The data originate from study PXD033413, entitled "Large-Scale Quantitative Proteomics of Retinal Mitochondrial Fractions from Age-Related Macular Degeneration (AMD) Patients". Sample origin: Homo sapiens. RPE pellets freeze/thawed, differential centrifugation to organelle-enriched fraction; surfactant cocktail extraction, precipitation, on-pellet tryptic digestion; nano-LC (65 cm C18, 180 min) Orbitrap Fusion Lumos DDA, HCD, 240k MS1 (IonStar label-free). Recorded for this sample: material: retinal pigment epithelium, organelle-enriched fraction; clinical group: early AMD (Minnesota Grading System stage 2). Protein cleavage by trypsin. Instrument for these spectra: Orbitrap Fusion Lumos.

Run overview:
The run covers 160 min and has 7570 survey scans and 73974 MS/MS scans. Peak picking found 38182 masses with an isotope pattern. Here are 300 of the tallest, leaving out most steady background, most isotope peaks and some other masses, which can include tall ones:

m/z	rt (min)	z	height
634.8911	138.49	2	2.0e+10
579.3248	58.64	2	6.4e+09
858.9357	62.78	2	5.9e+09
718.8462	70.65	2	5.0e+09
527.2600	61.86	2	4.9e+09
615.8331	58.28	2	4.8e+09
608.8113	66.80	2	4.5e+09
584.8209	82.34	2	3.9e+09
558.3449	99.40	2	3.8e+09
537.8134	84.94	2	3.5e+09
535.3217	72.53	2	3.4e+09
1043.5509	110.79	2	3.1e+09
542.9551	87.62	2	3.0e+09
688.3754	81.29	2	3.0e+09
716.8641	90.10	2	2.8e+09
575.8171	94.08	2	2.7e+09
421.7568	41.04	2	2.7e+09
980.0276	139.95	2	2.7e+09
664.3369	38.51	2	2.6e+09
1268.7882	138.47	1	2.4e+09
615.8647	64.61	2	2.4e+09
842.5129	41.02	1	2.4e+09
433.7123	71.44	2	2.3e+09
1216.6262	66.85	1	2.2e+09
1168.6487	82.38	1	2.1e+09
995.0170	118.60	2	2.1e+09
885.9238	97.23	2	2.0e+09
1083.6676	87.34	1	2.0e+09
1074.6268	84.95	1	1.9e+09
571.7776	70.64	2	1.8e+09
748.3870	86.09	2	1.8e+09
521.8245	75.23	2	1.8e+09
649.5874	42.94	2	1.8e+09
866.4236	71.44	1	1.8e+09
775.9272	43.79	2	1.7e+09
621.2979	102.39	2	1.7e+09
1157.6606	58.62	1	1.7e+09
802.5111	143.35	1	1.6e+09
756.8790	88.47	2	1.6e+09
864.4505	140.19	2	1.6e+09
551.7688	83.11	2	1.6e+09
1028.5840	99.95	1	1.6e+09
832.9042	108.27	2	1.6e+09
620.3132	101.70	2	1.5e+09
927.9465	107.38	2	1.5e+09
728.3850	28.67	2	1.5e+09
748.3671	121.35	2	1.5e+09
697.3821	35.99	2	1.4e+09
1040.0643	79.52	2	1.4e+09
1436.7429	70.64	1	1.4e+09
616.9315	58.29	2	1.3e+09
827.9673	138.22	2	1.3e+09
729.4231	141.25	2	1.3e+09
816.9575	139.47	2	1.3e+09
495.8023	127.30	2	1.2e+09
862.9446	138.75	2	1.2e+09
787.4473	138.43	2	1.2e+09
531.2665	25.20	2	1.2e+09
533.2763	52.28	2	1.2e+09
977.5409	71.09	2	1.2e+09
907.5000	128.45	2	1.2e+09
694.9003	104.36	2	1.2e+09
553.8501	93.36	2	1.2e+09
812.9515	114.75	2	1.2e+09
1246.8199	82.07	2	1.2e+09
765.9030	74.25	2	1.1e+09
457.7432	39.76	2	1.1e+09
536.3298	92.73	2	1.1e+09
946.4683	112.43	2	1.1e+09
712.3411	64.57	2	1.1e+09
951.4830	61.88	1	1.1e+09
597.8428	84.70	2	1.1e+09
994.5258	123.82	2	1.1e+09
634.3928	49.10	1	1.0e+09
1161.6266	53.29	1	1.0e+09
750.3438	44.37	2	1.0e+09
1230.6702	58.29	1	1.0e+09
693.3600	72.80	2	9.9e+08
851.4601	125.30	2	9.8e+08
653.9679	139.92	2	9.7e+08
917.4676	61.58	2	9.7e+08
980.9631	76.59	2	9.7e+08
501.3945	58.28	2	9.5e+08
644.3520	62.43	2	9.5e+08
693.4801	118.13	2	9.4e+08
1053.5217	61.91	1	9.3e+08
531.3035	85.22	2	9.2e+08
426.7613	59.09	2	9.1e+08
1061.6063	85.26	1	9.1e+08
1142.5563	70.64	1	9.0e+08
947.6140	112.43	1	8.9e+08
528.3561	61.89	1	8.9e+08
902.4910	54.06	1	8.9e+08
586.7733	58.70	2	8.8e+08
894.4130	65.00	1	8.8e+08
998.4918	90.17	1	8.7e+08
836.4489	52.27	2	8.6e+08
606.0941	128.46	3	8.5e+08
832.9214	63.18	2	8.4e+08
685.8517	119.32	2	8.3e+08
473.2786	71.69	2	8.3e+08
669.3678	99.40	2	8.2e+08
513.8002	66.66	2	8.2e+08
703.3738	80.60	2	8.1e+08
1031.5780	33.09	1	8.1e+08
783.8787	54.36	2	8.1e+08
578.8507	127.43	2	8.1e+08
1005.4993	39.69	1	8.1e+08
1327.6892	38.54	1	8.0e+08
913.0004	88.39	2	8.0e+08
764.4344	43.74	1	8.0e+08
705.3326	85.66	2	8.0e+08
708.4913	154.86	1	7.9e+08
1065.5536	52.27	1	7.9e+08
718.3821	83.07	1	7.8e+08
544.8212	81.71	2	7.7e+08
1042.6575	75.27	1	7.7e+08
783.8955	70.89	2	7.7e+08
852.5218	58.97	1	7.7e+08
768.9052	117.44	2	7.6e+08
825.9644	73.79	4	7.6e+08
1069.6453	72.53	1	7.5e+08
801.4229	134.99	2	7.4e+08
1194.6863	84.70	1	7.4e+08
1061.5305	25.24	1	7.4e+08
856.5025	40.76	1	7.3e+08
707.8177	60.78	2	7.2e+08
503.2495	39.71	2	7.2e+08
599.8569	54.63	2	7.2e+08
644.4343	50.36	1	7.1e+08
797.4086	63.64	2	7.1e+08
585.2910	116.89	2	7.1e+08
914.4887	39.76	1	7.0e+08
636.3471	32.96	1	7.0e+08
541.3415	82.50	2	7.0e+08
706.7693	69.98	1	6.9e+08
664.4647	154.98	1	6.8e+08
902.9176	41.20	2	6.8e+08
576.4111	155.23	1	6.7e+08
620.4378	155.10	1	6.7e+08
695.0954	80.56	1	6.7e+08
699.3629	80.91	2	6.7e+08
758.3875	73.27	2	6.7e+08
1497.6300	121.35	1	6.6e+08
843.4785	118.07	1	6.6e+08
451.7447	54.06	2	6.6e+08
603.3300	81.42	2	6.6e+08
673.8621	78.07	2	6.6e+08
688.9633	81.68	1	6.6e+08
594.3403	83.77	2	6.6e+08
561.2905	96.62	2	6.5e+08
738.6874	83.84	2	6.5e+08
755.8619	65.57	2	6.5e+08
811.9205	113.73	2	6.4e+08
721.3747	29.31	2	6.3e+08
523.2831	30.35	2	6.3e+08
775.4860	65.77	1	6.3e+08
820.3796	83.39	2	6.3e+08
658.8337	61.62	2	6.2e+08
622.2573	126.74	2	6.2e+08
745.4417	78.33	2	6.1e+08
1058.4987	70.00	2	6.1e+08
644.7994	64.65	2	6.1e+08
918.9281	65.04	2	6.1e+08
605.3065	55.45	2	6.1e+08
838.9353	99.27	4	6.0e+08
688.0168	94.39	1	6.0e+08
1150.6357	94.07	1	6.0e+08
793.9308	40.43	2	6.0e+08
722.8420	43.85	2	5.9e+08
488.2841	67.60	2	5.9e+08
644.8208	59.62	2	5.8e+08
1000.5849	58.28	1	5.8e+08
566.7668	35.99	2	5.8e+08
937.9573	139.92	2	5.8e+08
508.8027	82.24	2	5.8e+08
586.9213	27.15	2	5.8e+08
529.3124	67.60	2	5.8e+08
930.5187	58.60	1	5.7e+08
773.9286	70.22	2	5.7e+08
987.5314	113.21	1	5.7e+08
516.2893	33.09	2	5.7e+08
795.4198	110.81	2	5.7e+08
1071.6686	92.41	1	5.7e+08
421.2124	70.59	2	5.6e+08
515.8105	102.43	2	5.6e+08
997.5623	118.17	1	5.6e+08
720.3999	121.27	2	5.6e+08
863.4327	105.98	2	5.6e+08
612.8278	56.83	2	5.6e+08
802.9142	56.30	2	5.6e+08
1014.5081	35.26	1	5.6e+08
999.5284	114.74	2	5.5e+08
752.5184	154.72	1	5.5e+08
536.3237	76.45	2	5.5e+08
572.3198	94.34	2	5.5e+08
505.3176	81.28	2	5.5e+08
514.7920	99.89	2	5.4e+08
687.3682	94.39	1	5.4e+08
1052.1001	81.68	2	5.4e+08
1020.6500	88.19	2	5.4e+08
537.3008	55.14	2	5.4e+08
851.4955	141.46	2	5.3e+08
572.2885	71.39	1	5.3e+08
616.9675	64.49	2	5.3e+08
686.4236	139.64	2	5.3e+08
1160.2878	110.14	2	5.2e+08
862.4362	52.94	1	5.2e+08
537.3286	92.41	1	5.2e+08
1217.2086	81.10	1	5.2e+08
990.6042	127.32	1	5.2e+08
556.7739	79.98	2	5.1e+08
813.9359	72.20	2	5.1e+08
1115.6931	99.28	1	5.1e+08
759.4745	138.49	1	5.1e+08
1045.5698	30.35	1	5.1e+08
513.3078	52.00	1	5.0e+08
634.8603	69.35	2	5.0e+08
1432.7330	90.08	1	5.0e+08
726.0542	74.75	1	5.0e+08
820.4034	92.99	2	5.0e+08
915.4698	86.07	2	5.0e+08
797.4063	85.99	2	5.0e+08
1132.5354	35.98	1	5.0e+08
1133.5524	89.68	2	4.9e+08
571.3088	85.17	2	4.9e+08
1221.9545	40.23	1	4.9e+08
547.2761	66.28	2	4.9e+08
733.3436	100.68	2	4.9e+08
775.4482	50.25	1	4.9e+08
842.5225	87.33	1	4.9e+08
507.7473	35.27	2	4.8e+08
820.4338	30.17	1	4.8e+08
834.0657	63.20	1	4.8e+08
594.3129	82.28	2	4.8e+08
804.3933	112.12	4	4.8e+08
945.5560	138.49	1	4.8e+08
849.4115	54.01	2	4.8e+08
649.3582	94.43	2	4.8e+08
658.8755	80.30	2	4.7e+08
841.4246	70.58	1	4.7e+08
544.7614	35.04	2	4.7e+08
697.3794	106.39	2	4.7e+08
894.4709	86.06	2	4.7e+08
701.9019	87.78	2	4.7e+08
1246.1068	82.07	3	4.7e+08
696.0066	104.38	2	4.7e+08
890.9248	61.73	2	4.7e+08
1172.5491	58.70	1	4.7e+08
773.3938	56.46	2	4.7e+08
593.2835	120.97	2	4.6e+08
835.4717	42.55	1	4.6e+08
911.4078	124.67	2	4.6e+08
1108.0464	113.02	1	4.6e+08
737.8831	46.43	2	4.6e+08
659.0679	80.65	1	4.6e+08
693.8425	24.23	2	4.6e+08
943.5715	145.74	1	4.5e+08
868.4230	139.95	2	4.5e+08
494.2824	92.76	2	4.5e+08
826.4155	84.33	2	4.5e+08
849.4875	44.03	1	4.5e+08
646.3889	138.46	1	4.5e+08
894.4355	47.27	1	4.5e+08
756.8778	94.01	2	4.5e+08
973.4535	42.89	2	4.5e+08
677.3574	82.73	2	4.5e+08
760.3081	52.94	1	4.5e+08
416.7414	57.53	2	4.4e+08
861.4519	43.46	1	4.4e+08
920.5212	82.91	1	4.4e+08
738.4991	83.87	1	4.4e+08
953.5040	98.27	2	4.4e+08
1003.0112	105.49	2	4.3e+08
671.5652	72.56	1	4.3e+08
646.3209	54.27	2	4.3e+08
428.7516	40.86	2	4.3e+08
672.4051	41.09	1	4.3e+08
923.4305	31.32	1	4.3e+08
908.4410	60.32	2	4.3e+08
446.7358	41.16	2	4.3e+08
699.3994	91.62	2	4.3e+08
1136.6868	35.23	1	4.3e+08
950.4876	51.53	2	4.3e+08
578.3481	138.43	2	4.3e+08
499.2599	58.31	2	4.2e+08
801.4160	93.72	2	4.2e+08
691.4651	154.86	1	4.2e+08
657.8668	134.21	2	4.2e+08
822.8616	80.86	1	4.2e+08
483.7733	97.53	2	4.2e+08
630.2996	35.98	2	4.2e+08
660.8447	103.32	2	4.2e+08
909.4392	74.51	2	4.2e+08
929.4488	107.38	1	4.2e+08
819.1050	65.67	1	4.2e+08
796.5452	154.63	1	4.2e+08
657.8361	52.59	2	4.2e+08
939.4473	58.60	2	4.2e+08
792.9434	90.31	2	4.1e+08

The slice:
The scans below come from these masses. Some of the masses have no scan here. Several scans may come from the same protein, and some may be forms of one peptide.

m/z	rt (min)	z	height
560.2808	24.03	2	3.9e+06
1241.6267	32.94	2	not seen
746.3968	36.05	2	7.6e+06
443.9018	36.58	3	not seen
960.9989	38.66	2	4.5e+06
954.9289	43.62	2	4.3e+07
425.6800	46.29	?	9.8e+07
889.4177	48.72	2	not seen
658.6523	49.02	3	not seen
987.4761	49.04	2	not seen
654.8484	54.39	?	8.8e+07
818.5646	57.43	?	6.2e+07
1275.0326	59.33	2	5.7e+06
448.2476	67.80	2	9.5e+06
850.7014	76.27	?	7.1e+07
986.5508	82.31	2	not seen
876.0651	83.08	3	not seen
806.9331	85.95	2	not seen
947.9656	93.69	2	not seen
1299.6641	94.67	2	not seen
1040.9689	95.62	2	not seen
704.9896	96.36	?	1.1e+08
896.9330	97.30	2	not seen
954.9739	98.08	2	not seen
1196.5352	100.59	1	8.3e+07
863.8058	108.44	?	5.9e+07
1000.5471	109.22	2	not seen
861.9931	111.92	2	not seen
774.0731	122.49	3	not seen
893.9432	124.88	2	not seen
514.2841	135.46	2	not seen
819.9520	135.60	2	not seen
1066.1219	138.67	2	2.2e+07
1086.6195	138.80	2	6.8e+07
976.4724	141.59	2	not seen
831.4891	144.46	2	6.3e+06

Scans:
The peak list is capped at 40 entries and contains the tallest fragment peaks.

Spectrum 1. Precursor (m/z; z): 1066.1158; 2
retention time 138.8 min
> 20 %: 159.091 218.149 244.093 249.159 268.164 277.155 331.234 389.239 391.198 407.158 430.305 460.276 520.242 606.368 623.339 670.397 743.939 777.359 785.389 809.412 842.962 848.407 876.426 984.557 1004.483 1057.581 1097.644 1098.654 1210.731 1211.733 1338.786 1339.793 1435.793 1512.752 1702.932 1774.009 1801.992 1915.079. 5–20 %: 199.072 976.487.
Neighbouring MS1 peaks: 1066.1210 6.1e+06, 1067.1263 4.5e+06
Peaks accounted for:
218.149,y2 +AK
331.234,y3 +L
430.305,y4 +V
984.557,b9
1097.644,b10 +L
1210.731,b11 +L
1338.786,b12 +Q
268.164,b3-18
842.962,b15-17^2
Peptide candidates:
#1 LTALGRPQFLLQFSEVLAK, probability 90%

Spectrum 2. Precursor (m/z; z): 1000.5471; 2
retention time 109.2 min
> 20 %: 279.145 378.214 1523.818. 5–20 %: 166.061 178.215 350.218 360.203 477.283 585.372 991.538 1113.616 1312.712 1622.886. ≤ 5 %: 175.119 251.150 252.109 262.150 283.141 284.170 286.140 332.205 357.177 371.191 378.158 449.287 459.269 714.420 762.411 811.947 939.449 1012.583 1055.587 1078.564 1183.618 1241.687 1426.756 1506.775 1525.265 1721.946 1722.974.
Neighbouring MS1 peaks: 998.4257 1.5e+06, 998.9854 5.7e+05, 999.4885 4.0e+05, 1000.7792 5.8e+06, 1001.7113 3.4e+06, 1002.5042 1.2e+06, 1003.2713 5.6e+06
Peaks accounted for:
175.119,y1 +R
262.150,y2 +S
585.372,y5 +PLL
714.420,y6 +E
1012.583,y9 +GQL
1113.616,y10 +T
1241.687,y11 +Q
1312.712,y12 +A
1426.756,y13 +N
1523.818,y14 +P
762.411,y14^2
1622.886,y15 +V
811.947,y15^2
1721.946,y16 +V
166.061,b1 +(fo)-H
279.145,b2 +L
378.214,b3 +V
477.283,b4 +V
1506.775,y14-17
360.203,b3-18
459.269,b4-18
251.150,a2
350.218,a3
449.287,a4
991.538,parent-18^2
283.141,internal PNA
371.191,internal QLE
Peptide candidates:
#1 (fo)-HLVVPNAQTGQLEPLLSR, probability 90%

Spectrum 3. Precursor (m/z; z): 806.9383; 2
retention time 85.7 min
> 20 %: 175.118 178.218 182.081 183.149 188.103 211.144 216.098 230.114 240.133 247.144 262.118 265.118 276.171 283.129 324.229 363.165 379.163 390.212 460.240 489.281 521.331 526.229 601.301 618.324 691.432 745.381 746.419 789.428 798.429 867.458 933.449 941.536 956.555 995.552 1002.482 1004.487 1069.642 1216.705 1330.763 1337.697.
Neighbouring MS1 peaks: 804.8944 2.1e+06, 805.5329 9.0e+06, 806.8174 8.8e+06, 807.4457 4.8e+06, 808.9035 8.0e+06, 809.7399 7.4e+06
Peaks accounted for:
182.081,y1 +Y
283.129,y2 +T
867.458,y7
995.552,y8 +K
1337.697,y11 +NVE
276.171,b2 +KF
390.212,b3 +N
489.281,b4 +V
618.324,b5 +E
746.419,b6 +K
956.555,b8 +PL
1069.642,b9 +I
1216.705,b10 +F
1330.763,b11 +N
265.118,y2-18
379.163,y3-18
526.229,y4-18
601.301,b5-17
798.429,parent-17^2
183.149,internal PL-28
188.103,internal NT-28
211.144,internal PL
216.098,internal NT
262.118,internal FN
324.229,internal PLI
363.165,internal FNT
Peptide candidates:
#1 KFNVEKPLIFNTY, probability 99%

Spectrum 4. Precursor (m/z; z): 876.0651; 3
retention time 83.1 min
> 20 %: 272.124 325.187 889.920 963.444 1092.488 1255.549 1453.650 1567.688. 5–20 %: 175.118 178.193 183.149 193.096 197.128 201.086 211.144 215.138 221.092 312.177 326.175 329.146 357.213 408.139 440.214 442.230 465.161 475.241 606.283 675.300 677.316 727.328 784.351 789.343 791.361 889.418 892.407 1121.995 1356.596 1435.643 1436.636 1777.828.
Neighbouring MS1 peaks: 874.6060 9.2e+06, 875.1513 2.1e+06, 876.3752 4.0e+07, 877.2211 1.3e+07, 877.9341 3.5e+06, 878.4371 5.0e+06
Peaks accounted for:
175.118,y1 +R
312.177,y2 +H
475.241,y3 +Y
606.283,y4 +M
677.316,y5 +A
791.361,y6 +N
892.407,y7 +T
963.444,y8 +A
1092.488,y9 +E
1255.549,y10 +Y
1356.596,y11 +T
1453.650,y12 +P
727.328,y12^2
1567.688,y13 +N
784.351,y13^2
1777.828,y15 +PI
889.418,y15^2
272.124,b3 +AAE
442.230,b5 +IG
1435.643,y12-18
183.149,internal PI-28
193.096,internal GY-28
201.086,internal AE
211.144,internal PI
221.092,internal GY
325.187,internal PIN
408.139,internal YED
440.214,internal DPIN
465.161,internal GYED
889.920,y15^2 isotope
1436.636,y12-18 isotope
Peptide candidates:
#1 AAEIGYEDPINPTYEATNAMYHR, probability 99%

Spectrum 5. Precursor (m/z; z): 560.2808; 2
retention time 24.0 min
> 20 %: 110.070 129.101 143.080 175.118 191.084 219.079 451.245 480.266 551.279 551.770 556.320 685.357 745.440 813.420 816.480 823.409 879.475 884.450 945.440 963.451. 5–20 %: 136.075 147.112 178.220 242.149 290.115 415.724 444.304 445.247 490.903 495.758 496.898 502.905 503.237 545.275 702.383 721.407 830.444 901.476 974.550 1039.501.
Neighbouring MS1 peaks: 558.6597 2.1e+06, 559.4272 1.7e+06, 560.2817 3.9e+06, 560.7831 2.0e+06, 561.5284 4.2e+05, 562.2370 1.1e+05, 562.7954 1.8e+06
Peaks accounted for:
175.118,y1 +R
444.304,y3 +IR
702.383,y5 +EE
830.444,y6 +Q
415.724,y6^2
901.476,y7 +A
451.245,y7^2
219.079,b2 +SM
290.115,b3 +A
945.440,b8
556.320,y4-17
685.357,y5-17
813.420,y6-17
884.450,y7-17
191.084,a2
551.279,parent-18^2
551.770,parent-17^2
Peptide candidates:
#1 SMAQEEIRR, probability 99%

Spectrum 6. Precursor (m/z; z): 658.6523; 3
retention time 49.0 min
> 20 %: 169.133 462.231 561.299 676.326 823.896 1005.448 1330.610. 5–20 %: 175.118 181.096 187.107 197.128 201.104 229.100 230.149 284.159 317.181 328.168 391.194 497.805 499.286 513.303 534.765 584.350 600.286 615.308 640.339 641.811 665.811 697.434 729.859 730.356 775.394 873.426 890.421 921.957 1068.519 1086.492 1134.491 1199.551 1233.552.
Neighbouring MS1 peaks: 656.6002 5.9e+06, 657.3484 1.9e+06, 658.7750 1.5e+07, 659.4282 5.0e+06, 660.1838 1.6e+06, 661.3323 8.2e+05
Peaks accounted for:
175.118,y1 +R
391.194,y3 +SE
462.231,y4 +A
561.299,y5 +V
676.326,y6 +D
775.394,y7 +V
890.421,y8 +D
1005.448,y9 +D
1134.491,y10 +E
1233.552,y11 +V
1330.610,y12 +P
665.811,y12^2
729.859,y13^2 +K
823.896,y15^2 +ST
873.426,y16^2 +V
921.957,y17^2 +P
229.100,b2 +MP
328.168,b3 +V
1199.551,b11
600.286,b11^2
201.104,a2
169.133,internal PV-28
187.107,internal VS
197.128,internal PV
230.149,internal TK
284.159,internal PVS
317.181,internal STK
513.303,internal PVSTK
730.356,y13^2 isotope
Peptide candidates:
#1 MPVSTKPVEDDVDVASER, probability 99%

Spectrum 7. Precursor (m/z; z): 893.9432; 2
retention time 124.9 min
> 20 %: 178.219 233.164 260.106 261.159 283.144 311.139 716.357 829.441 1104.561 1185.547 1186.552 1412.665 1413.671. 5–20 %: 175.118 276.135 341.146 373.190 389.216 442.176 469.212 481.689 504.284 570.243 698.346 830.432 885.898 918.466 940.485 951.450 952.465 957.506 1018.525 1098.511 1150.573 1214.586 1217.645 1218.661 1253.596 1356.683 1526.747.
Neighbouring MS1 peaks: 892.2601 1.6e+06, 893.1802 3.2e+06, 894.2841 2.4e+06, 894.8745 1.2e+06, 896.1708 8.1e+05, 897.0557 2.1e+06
Peaks accounted for:
716.357,y6
829.441,y7 +L
957.506,y8 +Q
1104.561,y9 +F
1217.645,y10 +I
311.139,b2 +FY
442.176,b3 +M
570.243,b4 +Q
698.346,y6-18
940.485,y8-17
1150.573,b9-18
283.144,a2
233.164,internal IF-28
260.106,internal MQ
261.159,internal IF
276.135,internal FQ
341.146,internal PNE
373.190,internal MQI
389.216,internal QIF
Peptide candidates:
#1 FYMQIFQLPNEQTK, probability 99%

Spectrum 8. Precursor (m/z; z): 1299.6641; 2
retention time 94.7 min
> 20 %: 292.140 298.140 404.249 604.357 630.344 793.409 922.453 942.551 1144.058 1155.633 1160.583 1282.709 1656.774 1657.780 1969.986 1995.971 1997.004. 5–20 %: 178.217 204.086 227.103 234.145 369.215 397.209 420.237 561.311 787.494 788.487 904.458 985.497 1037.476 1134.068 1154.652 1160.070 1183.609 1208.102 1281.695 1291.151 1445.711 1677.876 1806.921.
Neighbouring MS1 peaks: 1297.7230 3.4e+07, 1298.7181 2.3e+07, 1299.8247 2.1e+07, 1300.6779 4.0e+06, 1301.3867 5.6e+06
Peaks accounted for:
234.145,y2 +SK
404.249,y4 +AV
630.344,y6 +PE
793.409,y7 +Y
922.453,y8 +E
1037.476,y9 +D
1656.774,y14
604.357,b6
942.551,b9 +PLQ
1291.151,parent-17^2
292.140,internal PGH
298.140,internal PEA
397.209,internal PEAV
420.237,internal KPGH
Peptide candidates:
#1 AIKPGHPLQPDFFLDEYPEAVSK, probability 90%

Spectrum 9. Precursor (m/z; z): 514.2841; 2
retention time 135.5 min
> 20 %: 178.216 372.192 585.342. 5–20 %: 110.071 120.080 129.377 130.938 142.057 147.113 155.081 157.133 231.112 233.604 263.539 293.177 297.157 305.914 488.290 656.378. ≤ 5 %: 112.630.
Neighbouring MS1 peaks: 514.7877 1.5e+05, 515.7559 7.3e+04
Peaks accounted for:
147.113,y1 +K
488.290,y4 +PML
585.342,y5 +P
293.177,y5^2
656.378,y6 +A
372.192,b3 +(pyro)-QFL
231.112,a2
120.080,Imm-F
Peptide candidates:
#1 (pyro)-QFLAPPMLK, probability 99%

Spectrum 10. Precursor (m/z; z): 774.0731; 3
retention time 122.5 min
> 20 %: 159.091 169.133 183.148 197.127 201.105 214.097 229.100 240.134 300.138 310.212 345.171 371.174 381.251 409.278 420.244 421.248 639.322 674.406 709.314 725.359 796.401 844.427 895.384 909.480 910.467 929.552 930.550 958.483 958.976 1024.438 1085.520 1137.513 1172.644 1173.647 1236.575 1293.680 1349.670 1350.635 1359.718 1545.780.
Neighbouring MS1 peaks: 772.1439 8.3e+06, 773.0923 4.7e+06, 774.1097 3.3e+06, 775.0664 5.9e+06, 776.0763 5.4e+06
Peaks accounted for:
725.359,y6
796.401,y7 +A
909.480,y8 +I
1293.680,y12
197.127,b2 +VP
310.212,b3 +I
381.251,b4 +A
169.133,a2
Peptide candidates:
#1 VPIAVC(cam)EKEPSSIIAFALSC(cam)K isolated at M+1, probability 90%

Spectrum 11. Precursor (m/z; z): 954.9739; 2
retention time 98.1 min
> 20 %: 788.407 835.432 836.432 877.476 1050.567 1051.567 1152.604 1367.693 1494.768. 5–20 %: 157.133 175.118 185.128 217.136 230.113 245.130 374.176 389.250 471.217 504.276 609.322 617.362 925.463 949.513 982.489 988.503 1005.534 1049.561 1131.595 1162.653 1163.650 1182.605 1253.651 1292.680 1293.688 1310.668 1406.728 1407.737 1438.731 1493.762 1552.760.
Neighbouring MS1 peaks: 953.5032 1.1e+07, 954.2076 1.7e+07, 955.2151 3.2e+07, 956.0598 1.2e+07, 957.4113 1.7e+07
Peaks accounted for: -
Peptide candidates: none found

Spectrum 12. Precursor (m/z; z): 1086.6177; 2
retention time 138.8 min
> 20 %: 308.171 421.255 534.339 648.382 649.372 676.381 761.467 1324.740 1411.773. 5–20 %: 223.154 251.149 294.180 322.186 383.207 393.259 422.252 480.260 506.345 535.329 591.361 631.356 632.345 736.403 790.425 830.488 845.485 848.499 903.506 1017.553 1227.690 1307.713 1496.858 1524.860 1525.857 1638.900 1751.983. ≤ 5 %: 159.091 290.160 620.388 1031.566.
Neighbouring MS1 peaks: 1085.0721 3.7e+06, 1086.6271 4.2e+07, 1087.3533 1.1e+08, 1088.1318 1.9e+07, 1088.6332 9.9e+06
Peaks accounted for:
294.180,y2 +FK
480.260,y3 +W
676.381,y5 +PV
790.425,y6 +N
903.506,y7 +L
1017.553,y8 +N
1227.690,y10 +PL
1324.740,y11 +P
1411.773,y12 +S
1524.860,y13 +I
1638.900,y14 +N
1751.983,y15 +L
308.171,b3 +VAH
421.255,b4 +I
534.339,b5 +L
648.382,b6 +N
761.467,b7 +I
848.499,b8 +S
1496.858,b14
1307.713,y11-17
290.160,b3-18
631.356,b6-17
830.488,b8-18
393.259,a4
506.345,a5
620.388,a6
223.154,internal HI-28
251.149,internal HI
322.186,internal AHI
383.207,internal PVW
159.091,Imm-W
1525.857,y13 isotope
Peptide candidates:
#1 VAHILNISPPLNLNPVWFK, probability 99%

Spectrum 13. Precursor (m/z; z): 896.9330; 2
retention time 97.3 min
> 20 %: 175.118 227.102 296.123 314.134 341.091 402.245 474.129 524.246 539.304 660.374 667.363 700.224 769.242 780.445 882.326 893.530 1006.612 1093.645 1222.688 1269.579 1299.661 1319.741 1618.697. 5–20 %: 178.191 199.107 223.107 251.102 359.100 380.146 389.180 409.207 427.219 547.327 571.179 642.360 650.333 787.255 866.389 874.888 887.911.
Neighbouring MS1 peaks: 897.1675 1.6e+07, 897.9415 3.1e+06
Peaks accounted for:
175.118,y1 +R
402.245,y3 +NL
539.304,y4 +H
667.363,y5 +Q
780.445,y6 +L
893.530,y7 +L
1006.612,y8 +L
1093.645,y9 +S
547.327,y9^2
1222.688,y10 +E
1319.741,y11 +P
660.374,y11^2
359.100,b3 +C(pyrocam)SQ
474.129,b4 +D
571.179,b5 +P
700.224,b6 +E
787.255,b7 +S
650.333,y5-17
341.091,b3-18
769.242,b7-18
882.326,b8-18
199.107,internal PE-28
227.102,internal PE
296.123,internal PES-18
314.134,internal PES
427.219,internal PESL
Peptide candidates:
#1 C(pyrocam)SQDPESLLLQHNLR, probability 70%

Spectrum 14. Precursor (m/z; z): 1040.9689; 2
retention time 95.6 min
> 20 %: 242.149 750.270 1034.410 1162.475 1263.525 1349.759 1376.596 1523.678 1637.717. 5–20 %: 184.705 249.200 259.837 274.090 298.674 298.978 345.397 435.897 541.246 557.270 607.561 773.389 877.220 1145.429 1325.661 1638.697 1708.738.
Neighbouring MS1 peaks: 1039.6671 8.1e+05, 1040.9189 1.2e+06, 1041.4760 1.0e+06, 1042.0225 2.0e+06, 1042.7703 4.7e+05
Peaks accounted for:
750.270,y6
1034.410,y9 +GQV
1162.475,y10 +Q
1263.525,y11 +T
1376.596,y12 +L
1523.678,y13 +F
1637.717,y14 +N
1708.738,y15 +A
242.149,b3 +GAL
1145.429,y10-17
541.246,b6-17
Peptide candidates:
#1 GALMANFLTQGQVC(cam)C(cam)N(-nh3)GTR, probability 70%

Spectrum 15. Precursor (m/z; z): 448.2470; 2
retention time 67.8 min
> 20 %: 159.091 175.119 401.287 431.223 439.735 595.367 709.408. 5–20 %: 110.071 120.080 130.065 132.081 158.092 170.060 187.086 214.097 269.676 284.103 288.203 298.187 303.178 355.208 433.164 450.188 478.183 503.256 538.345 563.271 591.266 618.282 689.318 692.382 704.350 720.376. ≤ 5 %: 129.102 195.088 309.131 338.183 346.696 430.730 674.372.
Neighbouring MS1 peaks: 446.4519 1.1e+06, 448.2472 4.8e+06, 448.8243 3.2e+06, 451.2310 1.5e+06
Peaks accounted for:
175.119,y1 +R
288.203,y2 +I
158.092,y1-17
591.266,b5-17
704.350,b6-17
439.735,parent-17^2
195.088,internal HG
309.131,internal HGN
110.071,Imm-H
159.091,Imm-W
Peptide candidates:
#1 LHGNWIR, probability 75%

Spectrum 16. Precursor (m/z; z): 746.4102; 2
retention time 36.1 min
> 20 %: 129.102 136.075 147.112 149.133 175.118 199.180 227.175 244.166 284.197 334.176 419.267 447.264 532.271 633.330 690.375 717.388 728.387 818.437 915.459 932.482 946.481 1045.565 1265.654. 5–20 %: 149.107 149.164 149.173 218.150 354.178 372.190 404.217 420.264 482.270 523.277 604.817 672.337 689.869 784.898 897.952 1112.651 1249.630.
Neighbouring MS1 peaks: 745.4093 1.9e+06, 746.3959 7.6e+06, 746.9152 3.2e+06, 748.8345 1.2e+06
Peaks accounted for:
147.112,y1 +K
218.150,y2 +A
404.217,y4 +EG
532.271,y5 +Q
717.388,y7 +GK
818.437,y8 +T
932.482,y9 +N
1045.565,y10 +I
604.817,y11^2 +Y
1265.654,y12 +G
633.330,y12^2
689.869,y13^2 +L
227.175,b2 +IL
284.197,b3 +G
447.264,b4 +Y
129.102,y1-18
915.459,y9-17
199.180,a2
419.267,a4
334.176,internal LGY
136.075,Imm-Y
690.375,y13^2 isotope
Peptide candidates:
#1 ILGYINTGKQEGAK, probability 99%

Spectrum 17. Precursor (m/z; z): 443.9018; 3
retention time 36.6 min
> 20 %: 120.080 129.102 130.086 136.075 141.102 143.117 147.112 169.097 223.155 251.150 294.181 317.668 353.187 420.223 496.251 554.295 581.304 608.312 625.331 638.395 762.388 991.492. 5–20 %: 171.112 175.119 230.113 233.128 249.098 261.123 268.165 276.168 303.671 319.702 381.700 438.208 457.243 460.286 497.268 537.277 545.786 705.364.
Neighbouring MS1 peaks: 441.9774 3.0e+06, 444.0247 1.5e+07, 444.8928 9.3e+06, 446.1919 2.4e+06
Peaks accounted for:
147.112,y1 +K
317.668,y5^2
762.388,y6 +Q
381.700,y6^2
545.786,y9^2 +QVT
129.102,y1-18
130.086,y1-17
537.277,y9-17^2
Peptide candidates:
#1 (pyro)-QKQVTQEAMRK, probability 40%

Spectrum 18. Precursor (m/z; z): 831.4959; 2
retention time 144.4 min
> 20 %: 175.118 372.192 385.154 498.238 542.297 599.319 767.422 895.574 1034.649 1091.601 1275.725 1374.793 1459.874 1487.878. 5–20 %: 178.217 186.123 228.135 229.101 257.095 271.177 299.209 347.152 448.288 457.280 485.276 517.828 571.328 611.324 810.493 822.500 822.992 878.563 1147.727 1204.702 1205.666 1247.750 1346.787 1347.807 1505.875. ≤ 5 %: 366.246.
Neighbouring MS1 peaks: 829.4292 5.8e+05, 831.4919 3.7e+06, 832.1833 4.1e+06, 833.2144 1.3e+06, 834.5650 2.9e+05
Peaks accounted for:
175.118,y1 +R
895.574,y9
448.288,y9^2
257.095,b2 +C(pyrocam)L
385.154,b3 +Q
498.238,b4 +L
611.324,b5 +L
767.422,b6 +R
1091.601,b10
1275.725,b12 +LA
1374.793,b13 +V
1487.878,b14 +L
271.177,y2-17
1034.649,y10-17
517.828,y10-17^2
1147.727,y11-17
229.101,a2
1459.874,a14
822.500,parent-18^2
822.992,parent-17^2
228.135,internal GGI
Peptide candidates:
#1 C(pyrocam)LQLLRPGGILAVLR, probability 75%

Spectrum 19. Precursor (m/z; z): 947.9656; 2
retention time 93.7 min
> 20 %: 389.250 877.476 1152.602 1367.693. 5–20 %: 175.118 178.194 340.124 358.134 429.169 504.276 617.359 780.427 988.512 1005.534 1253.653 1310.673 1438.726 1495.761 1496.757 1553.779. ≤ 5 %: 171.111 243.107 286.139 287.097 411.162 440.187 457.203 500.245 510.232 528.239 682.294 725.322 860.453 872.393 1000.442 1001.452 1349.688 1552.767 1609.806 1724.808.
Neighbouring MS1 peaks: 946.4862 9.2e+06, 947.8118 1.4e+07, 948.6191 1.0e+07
Peaks accounted for:
175.118,y1 +R
389.250,y3 +TL
504.276,y4 +D
617.359,y5 +L
780.427,y6 +Y
877.476,y7 +P
1005.534,y8 +Q
1152.602,y9 +F
1253.653,y10 +T
1310.673,y11 +G
1367.693,y12 +G
1438.726,y13 +A
1495.761,y14 +G
1552.767,y15 +G
1609.806,y16 +G
1724.808,y17 +D
171.111,b2 +VA
286.139,b3 +D
457.203,b6 +GGG
528.239,b7 +A
860.453,y7-17
988.512,y8-17
1349.688,y12-18
510.232,b7-18
725.322,b10-18
872.393,b11-18
1000.442,b12-18
500.245,a7
243.107,internal GGGA
287.097,internal DGGG
1001.452,b12-18 isotope
1496.757,y14 isotope
1553.779,y15 isotope
Peptide candidates:
#1 VADGGGAGGTFQPYLDTLR, probability 99%

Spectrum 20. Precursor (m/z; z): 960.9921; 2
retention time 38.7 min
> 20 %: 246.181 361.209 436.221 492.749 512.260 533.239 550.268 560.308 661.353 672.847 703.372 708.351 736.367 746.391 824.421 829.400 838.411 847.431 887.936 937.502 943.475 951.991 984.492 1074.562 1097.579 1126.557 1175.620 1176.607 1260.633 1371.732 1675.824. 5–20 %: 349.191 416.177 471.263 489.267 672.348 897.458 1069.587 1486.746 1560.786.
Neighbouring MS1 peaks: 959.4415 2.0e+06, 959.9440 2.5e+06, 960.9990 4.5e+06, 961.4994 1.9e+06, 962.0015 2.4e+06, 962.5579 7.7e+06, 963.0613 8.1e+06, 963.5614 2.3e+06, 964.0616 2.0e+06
Peaks accounted for:
246.181,y2 +VK
361.209,y3 +D
489.267,y4 +Q
560.308,y5 +A
661.353,y6 +T
824.421,y7 +Y
937.502,y8 +I
1074.562,y9 +H
1175.620,y10 +T
1371.732,y12 +PV
436.221,b4
550.268,b5 +N
746.391,b7 +PV
847.431,b8 +T
984.492,b9 +H
492.749,b9^2
1097.579,b10 +I
1260.633,b11 +Y
1560.786,b14 +TAQ
1675.824,b15 +D
838.411,b15^2
887.936,b16^2 +V
471.263,y4-18
533.239,b5-17
672.348,b12-18^2
708.351,b13-17^2
829.400,b15-18^2
1069.587,a10
951.991,parent-18^2
416.177,internal TAQD
672.847,b12-18^2 isotope
Peptide candidates:
#1 KGSYNPVTHIYTAQDVK, probability 99%

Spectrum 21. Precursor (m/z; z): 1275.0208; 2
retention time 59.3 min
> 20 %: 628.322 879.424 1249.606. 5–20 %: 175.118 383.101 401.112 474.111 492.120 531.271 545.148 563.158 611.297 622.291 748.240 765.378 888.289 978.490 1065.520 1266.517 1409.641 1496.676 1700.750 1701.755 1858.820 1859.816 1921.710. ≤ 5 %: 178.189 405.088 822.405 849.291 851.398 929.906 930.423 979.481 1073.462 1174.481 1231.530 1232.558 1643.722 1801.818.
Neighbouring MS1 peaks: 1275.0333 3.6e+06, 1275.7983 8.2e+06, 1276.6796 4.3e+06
Peaks accounted for:
175.118,y1 +R
531.271,y4 +PQM
628.322,y5 +P
765.378,y6 +H
822.405,y7 +G
879.424,y8 +G
978.490,y9 +V
1065.520,y10 +S
1249.606,y12 +PS
1409.641,y13 +C(cam)
1496.676,y14 +S
1643.722,y15 +F
1700.750,y16 +G
1801.818,y17 +T
1858.820,y18 +G
929.906,y18^2
405.088,b3 +C(pyrocam)TC(cam)
492.120,b4 +S
563.158,b5 +A
748.240,b7 +QG
849.291,b8 +T
1921.710,b19
611.297,y5-17
474.111,b4-18
545.148,b5-18
888.289,b9-18
1266.517,parent-17^2
1701.755,y16 isotope
1859.816,y18 isotope
Peptide candidates:
#1 C(pyrocam)TC(cam)SAQGTGFSC(cam)PSSVGGHPPQMR, probability 75%

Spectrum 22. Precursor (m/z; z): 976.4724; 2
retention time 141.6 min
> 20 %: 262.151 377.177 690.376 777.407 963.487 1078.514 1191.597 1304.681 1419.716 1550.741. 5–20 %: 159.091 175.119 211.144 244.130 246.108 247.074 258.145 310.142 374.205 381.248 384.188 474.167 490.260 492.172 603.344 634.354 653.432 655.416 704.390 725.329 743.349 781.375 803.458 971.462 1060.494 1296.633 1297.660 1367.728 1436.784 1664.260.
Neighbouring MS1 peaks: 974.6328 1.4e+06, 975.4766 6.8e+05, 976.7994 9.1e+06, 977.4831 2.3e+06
Peaks accounted for:
175.119,y1 +R
262.151,y2 +S
377.177,y3 +D
490.260,y4 +I
603.344,y5 +L
690.376,y6 +S
777.407,y7 +S
963.487,y8 +W
1078.514,y9 +D
1191.597,y10 +L
1304.681,y11 +L
1419.716,y12 +D
1550.741,y13 +M
244.130,b3 +GVS
1060.494,y9-18
384.188,b5-18
246.108,internal SGT
247.074,internal MD
159.091,Imm-W
Peptide candidates:
#1 GVSGTMDLLDWSSLIDSR, probability 99%

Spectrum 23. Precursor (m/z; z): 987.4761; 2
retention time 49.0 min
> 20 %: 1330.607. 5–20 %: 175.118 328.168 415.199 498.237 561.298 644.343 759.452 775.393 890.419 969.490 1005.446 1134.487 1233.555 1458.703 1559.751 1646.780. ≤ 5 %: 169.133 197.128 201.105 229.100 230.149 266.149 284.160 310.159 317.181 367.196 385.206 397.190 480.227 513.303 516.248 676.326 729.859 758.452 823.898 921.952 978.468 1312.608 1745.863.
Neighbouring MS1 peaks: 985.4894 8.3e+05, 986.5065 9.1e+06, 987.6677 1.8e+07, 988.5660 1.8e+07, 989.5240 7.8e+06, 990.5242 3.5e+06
Same neutral mass as scan 6, in a different charge state and at about the same time. Shared peaks include that scan's y8, y9, y10, y11, y12, y13^2, y15^2 and y17^2.
Peaks accounted for:
175.118,y1 +R
561.298,y5
676.326,y6 +D
775.393,y7 +V
890.419,y8 +D
1005.446,y9 +D
1134.487,y10 +E
1233.555,y11 +V
1330.607,y12 +P
1458.703,y13 +K
729.859,y13^2
1559.751,y14 +T
1646.780,y15 +S
823.898,y15^2
1745.863,y16 +V
921.952,y17^2 +P
229.100,b2 +MP
328.168,b3 +V
415.199,b4 +S
516.248,b5 +T
644.343,b6 +K
1312.608,y12-18
310.159,b3-18
397.190,b4-18
498.237,b5-18
201.105,a2
978.468,parent-18^2
169.133,internal PV-28
197.128,internal PV
230.149,internal TK
266.149,internal PVS-18
284.160,internal PVS
317.181,internal STK
385.206,internal PVST
513.303,internal PVSTK
Peptide candidates:
#1 MPVSTKPVEDDVDVASER, probability 99%

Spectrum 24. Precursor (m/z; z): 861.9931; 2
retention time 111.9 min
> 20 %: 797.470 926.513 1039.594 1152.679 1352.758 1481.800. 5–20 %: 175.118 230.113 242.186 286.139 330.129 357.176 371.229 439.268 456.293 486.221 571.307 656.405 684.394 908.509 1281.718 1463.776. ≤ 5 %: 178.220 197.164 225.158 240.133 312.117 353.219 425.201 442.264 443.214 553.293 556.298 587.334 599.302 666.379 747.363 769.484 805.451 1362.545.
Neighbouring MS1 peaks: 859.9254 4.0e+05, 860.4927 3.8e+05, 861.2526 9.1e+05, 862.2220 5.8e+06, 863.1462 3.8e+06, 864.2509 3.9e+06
Peaks accounted for:
175.118,y1 +R
456.293,y4 +PAI
587.334,y5 +M
1039.594,y9
1152.679,y10 +L
1281.718,y11 +E
1352.758,y12 +A
1481.800,y13 +E
805.451,y14^2 +K
242.186,b2 +LK
371.229,b3 +E
442.264,b4 +A
571.307,b5 +E
684.394,b6 +L
797.470,b7 +L
926.513,b8 +E
439.268,y4-17
1463.776,y13-18
225.158,b2-17
353.219,b3-18
553.293,b5-18
666.379,b6-18
908.509,b8-18
769.484,a7
312.117,internal EAE-18
330.129,internal EAE
443.214,internal EAEL
Peptide candidates:
#1 LKEAELLEPLMPAIR, probability 99%

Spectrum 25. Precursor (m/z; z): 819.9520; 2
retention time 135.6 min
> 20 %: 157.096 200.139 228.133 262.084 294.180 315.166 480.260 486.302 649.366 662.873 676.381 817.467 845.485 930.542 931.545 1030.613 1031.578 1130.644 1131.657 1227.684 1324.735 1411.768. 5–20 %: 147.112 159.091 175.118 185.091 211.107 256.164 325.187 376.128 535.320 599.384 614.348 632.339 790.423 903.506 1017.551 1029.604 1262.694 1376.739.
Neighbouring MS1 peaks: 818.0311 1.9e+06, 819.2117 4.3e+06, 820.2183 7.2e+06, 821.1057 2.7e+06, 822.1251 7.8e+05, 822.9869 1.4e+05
Against scan 12, the neutral mass is about 533.33 Da lighter. Shared peaks include scan 12's y3, y5, y6, y7, y8, y10, y11 and y12. Shifted by that mass: that scan's b7 to 228.133 (b2 here), b8 to 315.166 (b3 here).
Peaks accounted for:
147.112,y1 +K
294.180,y2 +F
480.260,y3 +W
676.381,y5 +PV
790.423,y6 +N
903.506,y7 +L
1017.551,y8 +N
1227.684,y10 +PL
614.348,y10^2
1324.735,y11 +P
662.873,y11^2
1411.768,y12 +S
228.133,b2 +NI
315.166,b3 +S
211.107,b2-17
200.139,a2
157.096,internal SP-28
185.091,internal SP
325.187,internal PLN
535.320,internal PPLNL
649.366,internal PPLNLN
159.091,Imm-W
Peptide candidates:
#1 NISPPLNLNPVWFK, probability 99%

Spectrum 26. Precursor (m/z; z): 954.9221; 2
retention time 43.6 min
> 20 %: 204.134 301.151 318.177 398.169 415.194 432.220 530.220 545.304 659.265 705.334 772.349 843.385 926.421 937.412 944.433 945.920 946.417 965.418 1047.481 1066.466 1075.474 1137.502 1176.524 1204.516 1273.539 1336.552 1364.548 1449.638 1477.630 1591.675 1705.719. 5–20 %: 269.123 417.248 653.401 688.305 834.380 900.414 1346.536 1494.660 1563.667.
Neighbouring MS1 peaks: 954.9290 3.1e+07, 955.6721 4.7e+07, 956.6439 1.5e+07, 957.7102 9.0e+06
Peaks accounted for:
204.134,y2 +GK
318.177,y3 +N
432.220,y4 +N
545.304,y5 +I
705.334,y6 +C(cam)
834.380,y7 +E
965.418,y8 +M
1066.466,y9 +T
1137.502,y10 +A
1494.660,y13 +DEI
415.194,b3 +ERE
530.220,b4 +D
659.265,b5 +E
772.349,b6 +I
843.385,b7 +A
944.433,b8 +T
1075.474,b9 +M
1204.516,b10 +E
1364.548,b11 +C(cam)
1477.630,b12 +I
1591.675,b13 +N
1705.719,b14 +N
301.151,y3-17
688.305,y6-17
269.123,b2-17
398.169,b3-17
926.421,b8-18
1346.536,b11-18
1047.481,a9
1176.524,a10
1336.552,a11
1449.638,a12
945.920,parent-18^2
946.417,parent-17^2
Peptide candidates:
#1 EREDEIATMEC(cam)INNGK, probability 95%

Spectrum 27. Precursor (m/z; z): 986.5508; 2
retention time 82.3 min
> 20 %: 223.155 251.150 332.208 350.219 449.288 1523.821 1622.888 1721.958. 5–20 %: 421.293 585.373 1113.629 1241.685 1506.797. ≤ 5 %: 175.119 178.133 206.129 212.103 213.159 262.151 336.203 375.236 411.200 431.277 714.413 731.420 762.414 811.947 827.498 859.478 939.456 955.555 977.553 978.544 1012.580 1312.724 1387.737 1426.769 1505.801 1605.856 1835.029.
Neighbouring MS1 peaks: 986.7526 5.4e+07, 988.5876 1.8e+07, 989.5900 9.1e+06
Relative to scan 2, the neutral mass is about 27.99 Da lighter. The peaks in common include that scan's y11, y12, y13, y14, y14^2, y15, y15^2 and y16. Shifted by that mass: that scan's b2 to 251.150, b3 to 350.219, b4 to 449.288.
Peaks accounted for:
175.119,y1 +R
262.151,y2 +S
375.236,y3 +L
585.373,y5 +PL
714.413,y6 +E
827.498,y7 +L
955.555,y8 +Q
1012.580,y9 +G
1113.629,y10 +T
1241.685,y11 +Q
1312.724,y12 +A
1426.769,y13 +N
1523.821,y14 +P
762.414,y14^2
1622.888,y15 +V
811.947,y15^2
1721.958,y16 +V
1835.029,y17 +L
251.150,b2 +HL
350.219,b3 +V
449.288,b4 +V
731.420,b7 +PNA
859.478,b8 +Q
1387.737,b13
1505.801,y14-18
1506.797,y14-17
1605.856,y15-17
332.208,b3-18
431.277,b4-18
223.155,a2
421.293,a4
977.553,parent-18^2
212.103,internal PN
213.159,internal LV
411.200,internal PNAQ
Peptide candidates:
#1 HLVVPNAQTGQLEPLLSR, probability 99%

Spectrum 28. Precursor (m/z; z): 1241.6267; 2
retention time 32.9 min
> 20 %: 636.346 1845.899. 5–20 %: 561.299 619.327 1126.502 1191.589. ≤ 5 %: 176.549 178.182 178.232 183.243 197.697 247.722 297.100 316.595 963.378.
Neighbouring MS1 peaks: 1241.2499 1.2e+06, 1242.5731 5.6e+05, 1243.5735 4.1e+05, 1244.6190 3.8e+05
Peaks accounted for: -
Peptide candidates: no reliable match

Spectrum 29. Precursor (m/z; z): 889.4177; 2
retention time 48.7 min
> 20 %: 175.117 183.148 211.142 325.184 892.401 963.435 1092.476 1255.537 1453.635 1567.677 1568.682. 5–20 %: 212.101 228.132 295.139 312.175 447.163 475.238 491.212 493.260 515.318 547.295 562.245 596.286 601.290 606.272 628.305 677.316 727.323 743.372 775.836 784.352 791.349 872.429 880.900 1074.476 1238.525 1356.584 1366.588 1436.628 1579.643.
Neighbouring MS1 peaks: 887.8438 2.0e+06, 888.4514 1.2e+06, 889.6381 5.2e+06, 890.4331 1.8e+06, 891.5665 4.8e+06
Compared with scan 4, the neutral mass is about 848.35 Da lighter. The peaks in common include that scan's y8, y9, y10, y11, y12, y12^2, y13 and y13^2.
Peaks accounted for:
175.117,y1 +R
312.175,y2 +H
475.238,y3 +Y
606.272,y4 +M
677.316,y5 +A
791.349,y6 +N
892.401,y7 +T
963.435,y8 +A
1092.476,y9 +E
1255.537,y10 +Y
1356.584,y11 +T
1453.635,y12 +P
727.323,y12^2
1567.677,y13 +N
784.352,y13^2
211.142,b2 +PI
325.184,b3 +N
1074.476,y9-18
1238.525,y10-17
1436.628,y12-17
775.836,y13-17^2
183.148,a2
880.900,parent-17^2
212.101,internal NP
228.132,internal IN
491.212,internal PTYE
562.245,internal PTYEA
1568.682,y13 isotope
Peptide candidates:
#1 PINPTYEATNAMYHR, probability 99%

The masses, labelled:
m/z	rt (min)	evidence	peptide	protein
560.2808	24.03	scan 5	SMAQEEIRR	ABCA2
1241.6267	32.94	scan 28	unknown	-
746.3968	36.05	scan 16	ILGYINTGKQEGAK	ALDH2
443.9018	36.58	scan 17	(pyro)-QKQVTQEAMRK (only a guess)	a variant or close relative of TTN, if the peptide is right
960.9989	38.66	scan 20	KGSYNPVTHIYTAQDVK	HEXA
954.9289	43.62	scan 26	EREDEIATMEC(cam)INNGK	ALDH9A1
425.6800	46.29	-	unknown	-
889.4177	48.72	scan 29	PINPTYEATNAMYHR	PRODH
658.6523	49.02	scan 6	MPVSTKPVEDDVDVASER	ABCA2
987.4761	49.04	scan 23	MPVSTKPVEDDVDVASER	ABCA2
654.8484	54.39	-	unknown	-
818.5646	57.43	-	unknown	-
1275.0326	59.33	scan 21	C(pyrocam)TC(cam)SAQGTGFSC(cam)PSSVGGHPPQMR (uncertain)	ABCA2, if the peptide is right
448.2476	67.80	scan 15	LHGNWIR (uncertain)	PIGG, if the peptide is right
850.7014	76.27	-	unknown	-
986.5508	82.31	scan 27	HLVVPNAQTGQLEPLLSR	PRODH
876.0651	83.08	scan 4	AAEIGYEDPINPTYEATNAMYHR	PRODH
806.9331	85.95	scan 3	KFNVEKPLIFNTY	PRODH
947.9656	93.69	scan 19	VADGGGAGGTFQPYLDTLR	SRPRB
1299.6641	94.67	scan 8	AIKPGHPLQPDFFLDEYPEAVSK	HSDL2
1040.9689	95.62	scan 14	GALMANFLTQGQVC(cam)C(cam)N(-nh3)GTR (uncertain)	ALDH9A1, if the peptide is right
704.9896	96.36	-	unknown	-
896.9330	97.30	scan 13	C(pyrocam)SQDPESLLLQHNLR (uncertain)	STAT2, if the peptide is right
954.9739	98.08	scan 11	unknown	-
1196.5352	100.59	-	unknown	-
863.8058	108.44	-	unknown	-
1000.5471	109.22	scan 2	(fo)-HLVVPNAQTGQLEPLLSR	PRODH
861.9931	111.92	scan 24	LKEAELLEPLMPAIR	COPB1
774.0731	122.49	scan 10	VPIAVC(cam)EKEPSSIIAFALSC(cam)K isolated at M+1	PIKFYVE
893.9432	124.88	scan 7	FYMQIFQLPNEQTK	PIKFYVE
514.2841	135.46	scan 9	(pyro)-QFLAPPMLK	SHANK2
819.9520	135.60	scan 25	NISPPLNLNPVWFK	HSDL2
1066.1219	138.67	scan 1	LTALGRPQFLLQFSEVLAK	PRODH
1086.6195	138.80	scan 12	VAHILNISPPLNLNPVWFK	HSDL2
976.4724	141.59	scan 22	GVSGTMDLLDWSSLIDSR	PRODH
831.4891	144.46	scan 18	C(pyrocam)LQLLRPGGILAVLR (uncertain)	COMTD1, if the peptide is right

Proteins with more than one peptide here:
- Scans 1, 2, 3, 4, 22, 27 and 29: 6 peptides of Proline dehydrogenase 1, mitochondrial (PRODH, O43272). These scans cover residues 235-253, 307-324, 330-347, 400-412 and 454-476 of its 600 residues.
- Scans 5, 6 and 23: 2 peptides of ATP-binding cassette sub-family A member 2 (ABCA2, Q9BZC7). These scans cover residues 1093-1101 and 2020-2037 of its 2435 residues. Scan 21 may belong here too.
- Scans 7 and 10: 2 peptides of 1-phosphatidylinositol 3-phosphate 5-kinase (PIKFYVE, Q9Y2I7). These scans cover residues 810-823 and 1658-1678 of its 2098 residues.
- Scans 8, 12 and 25: 3 peptides of Hydroxysteroid dehydrogenase-like protein 2 (HSDL2, Q6YN16). These scans cover residues 145-163 and 261-283 of its 418 residues.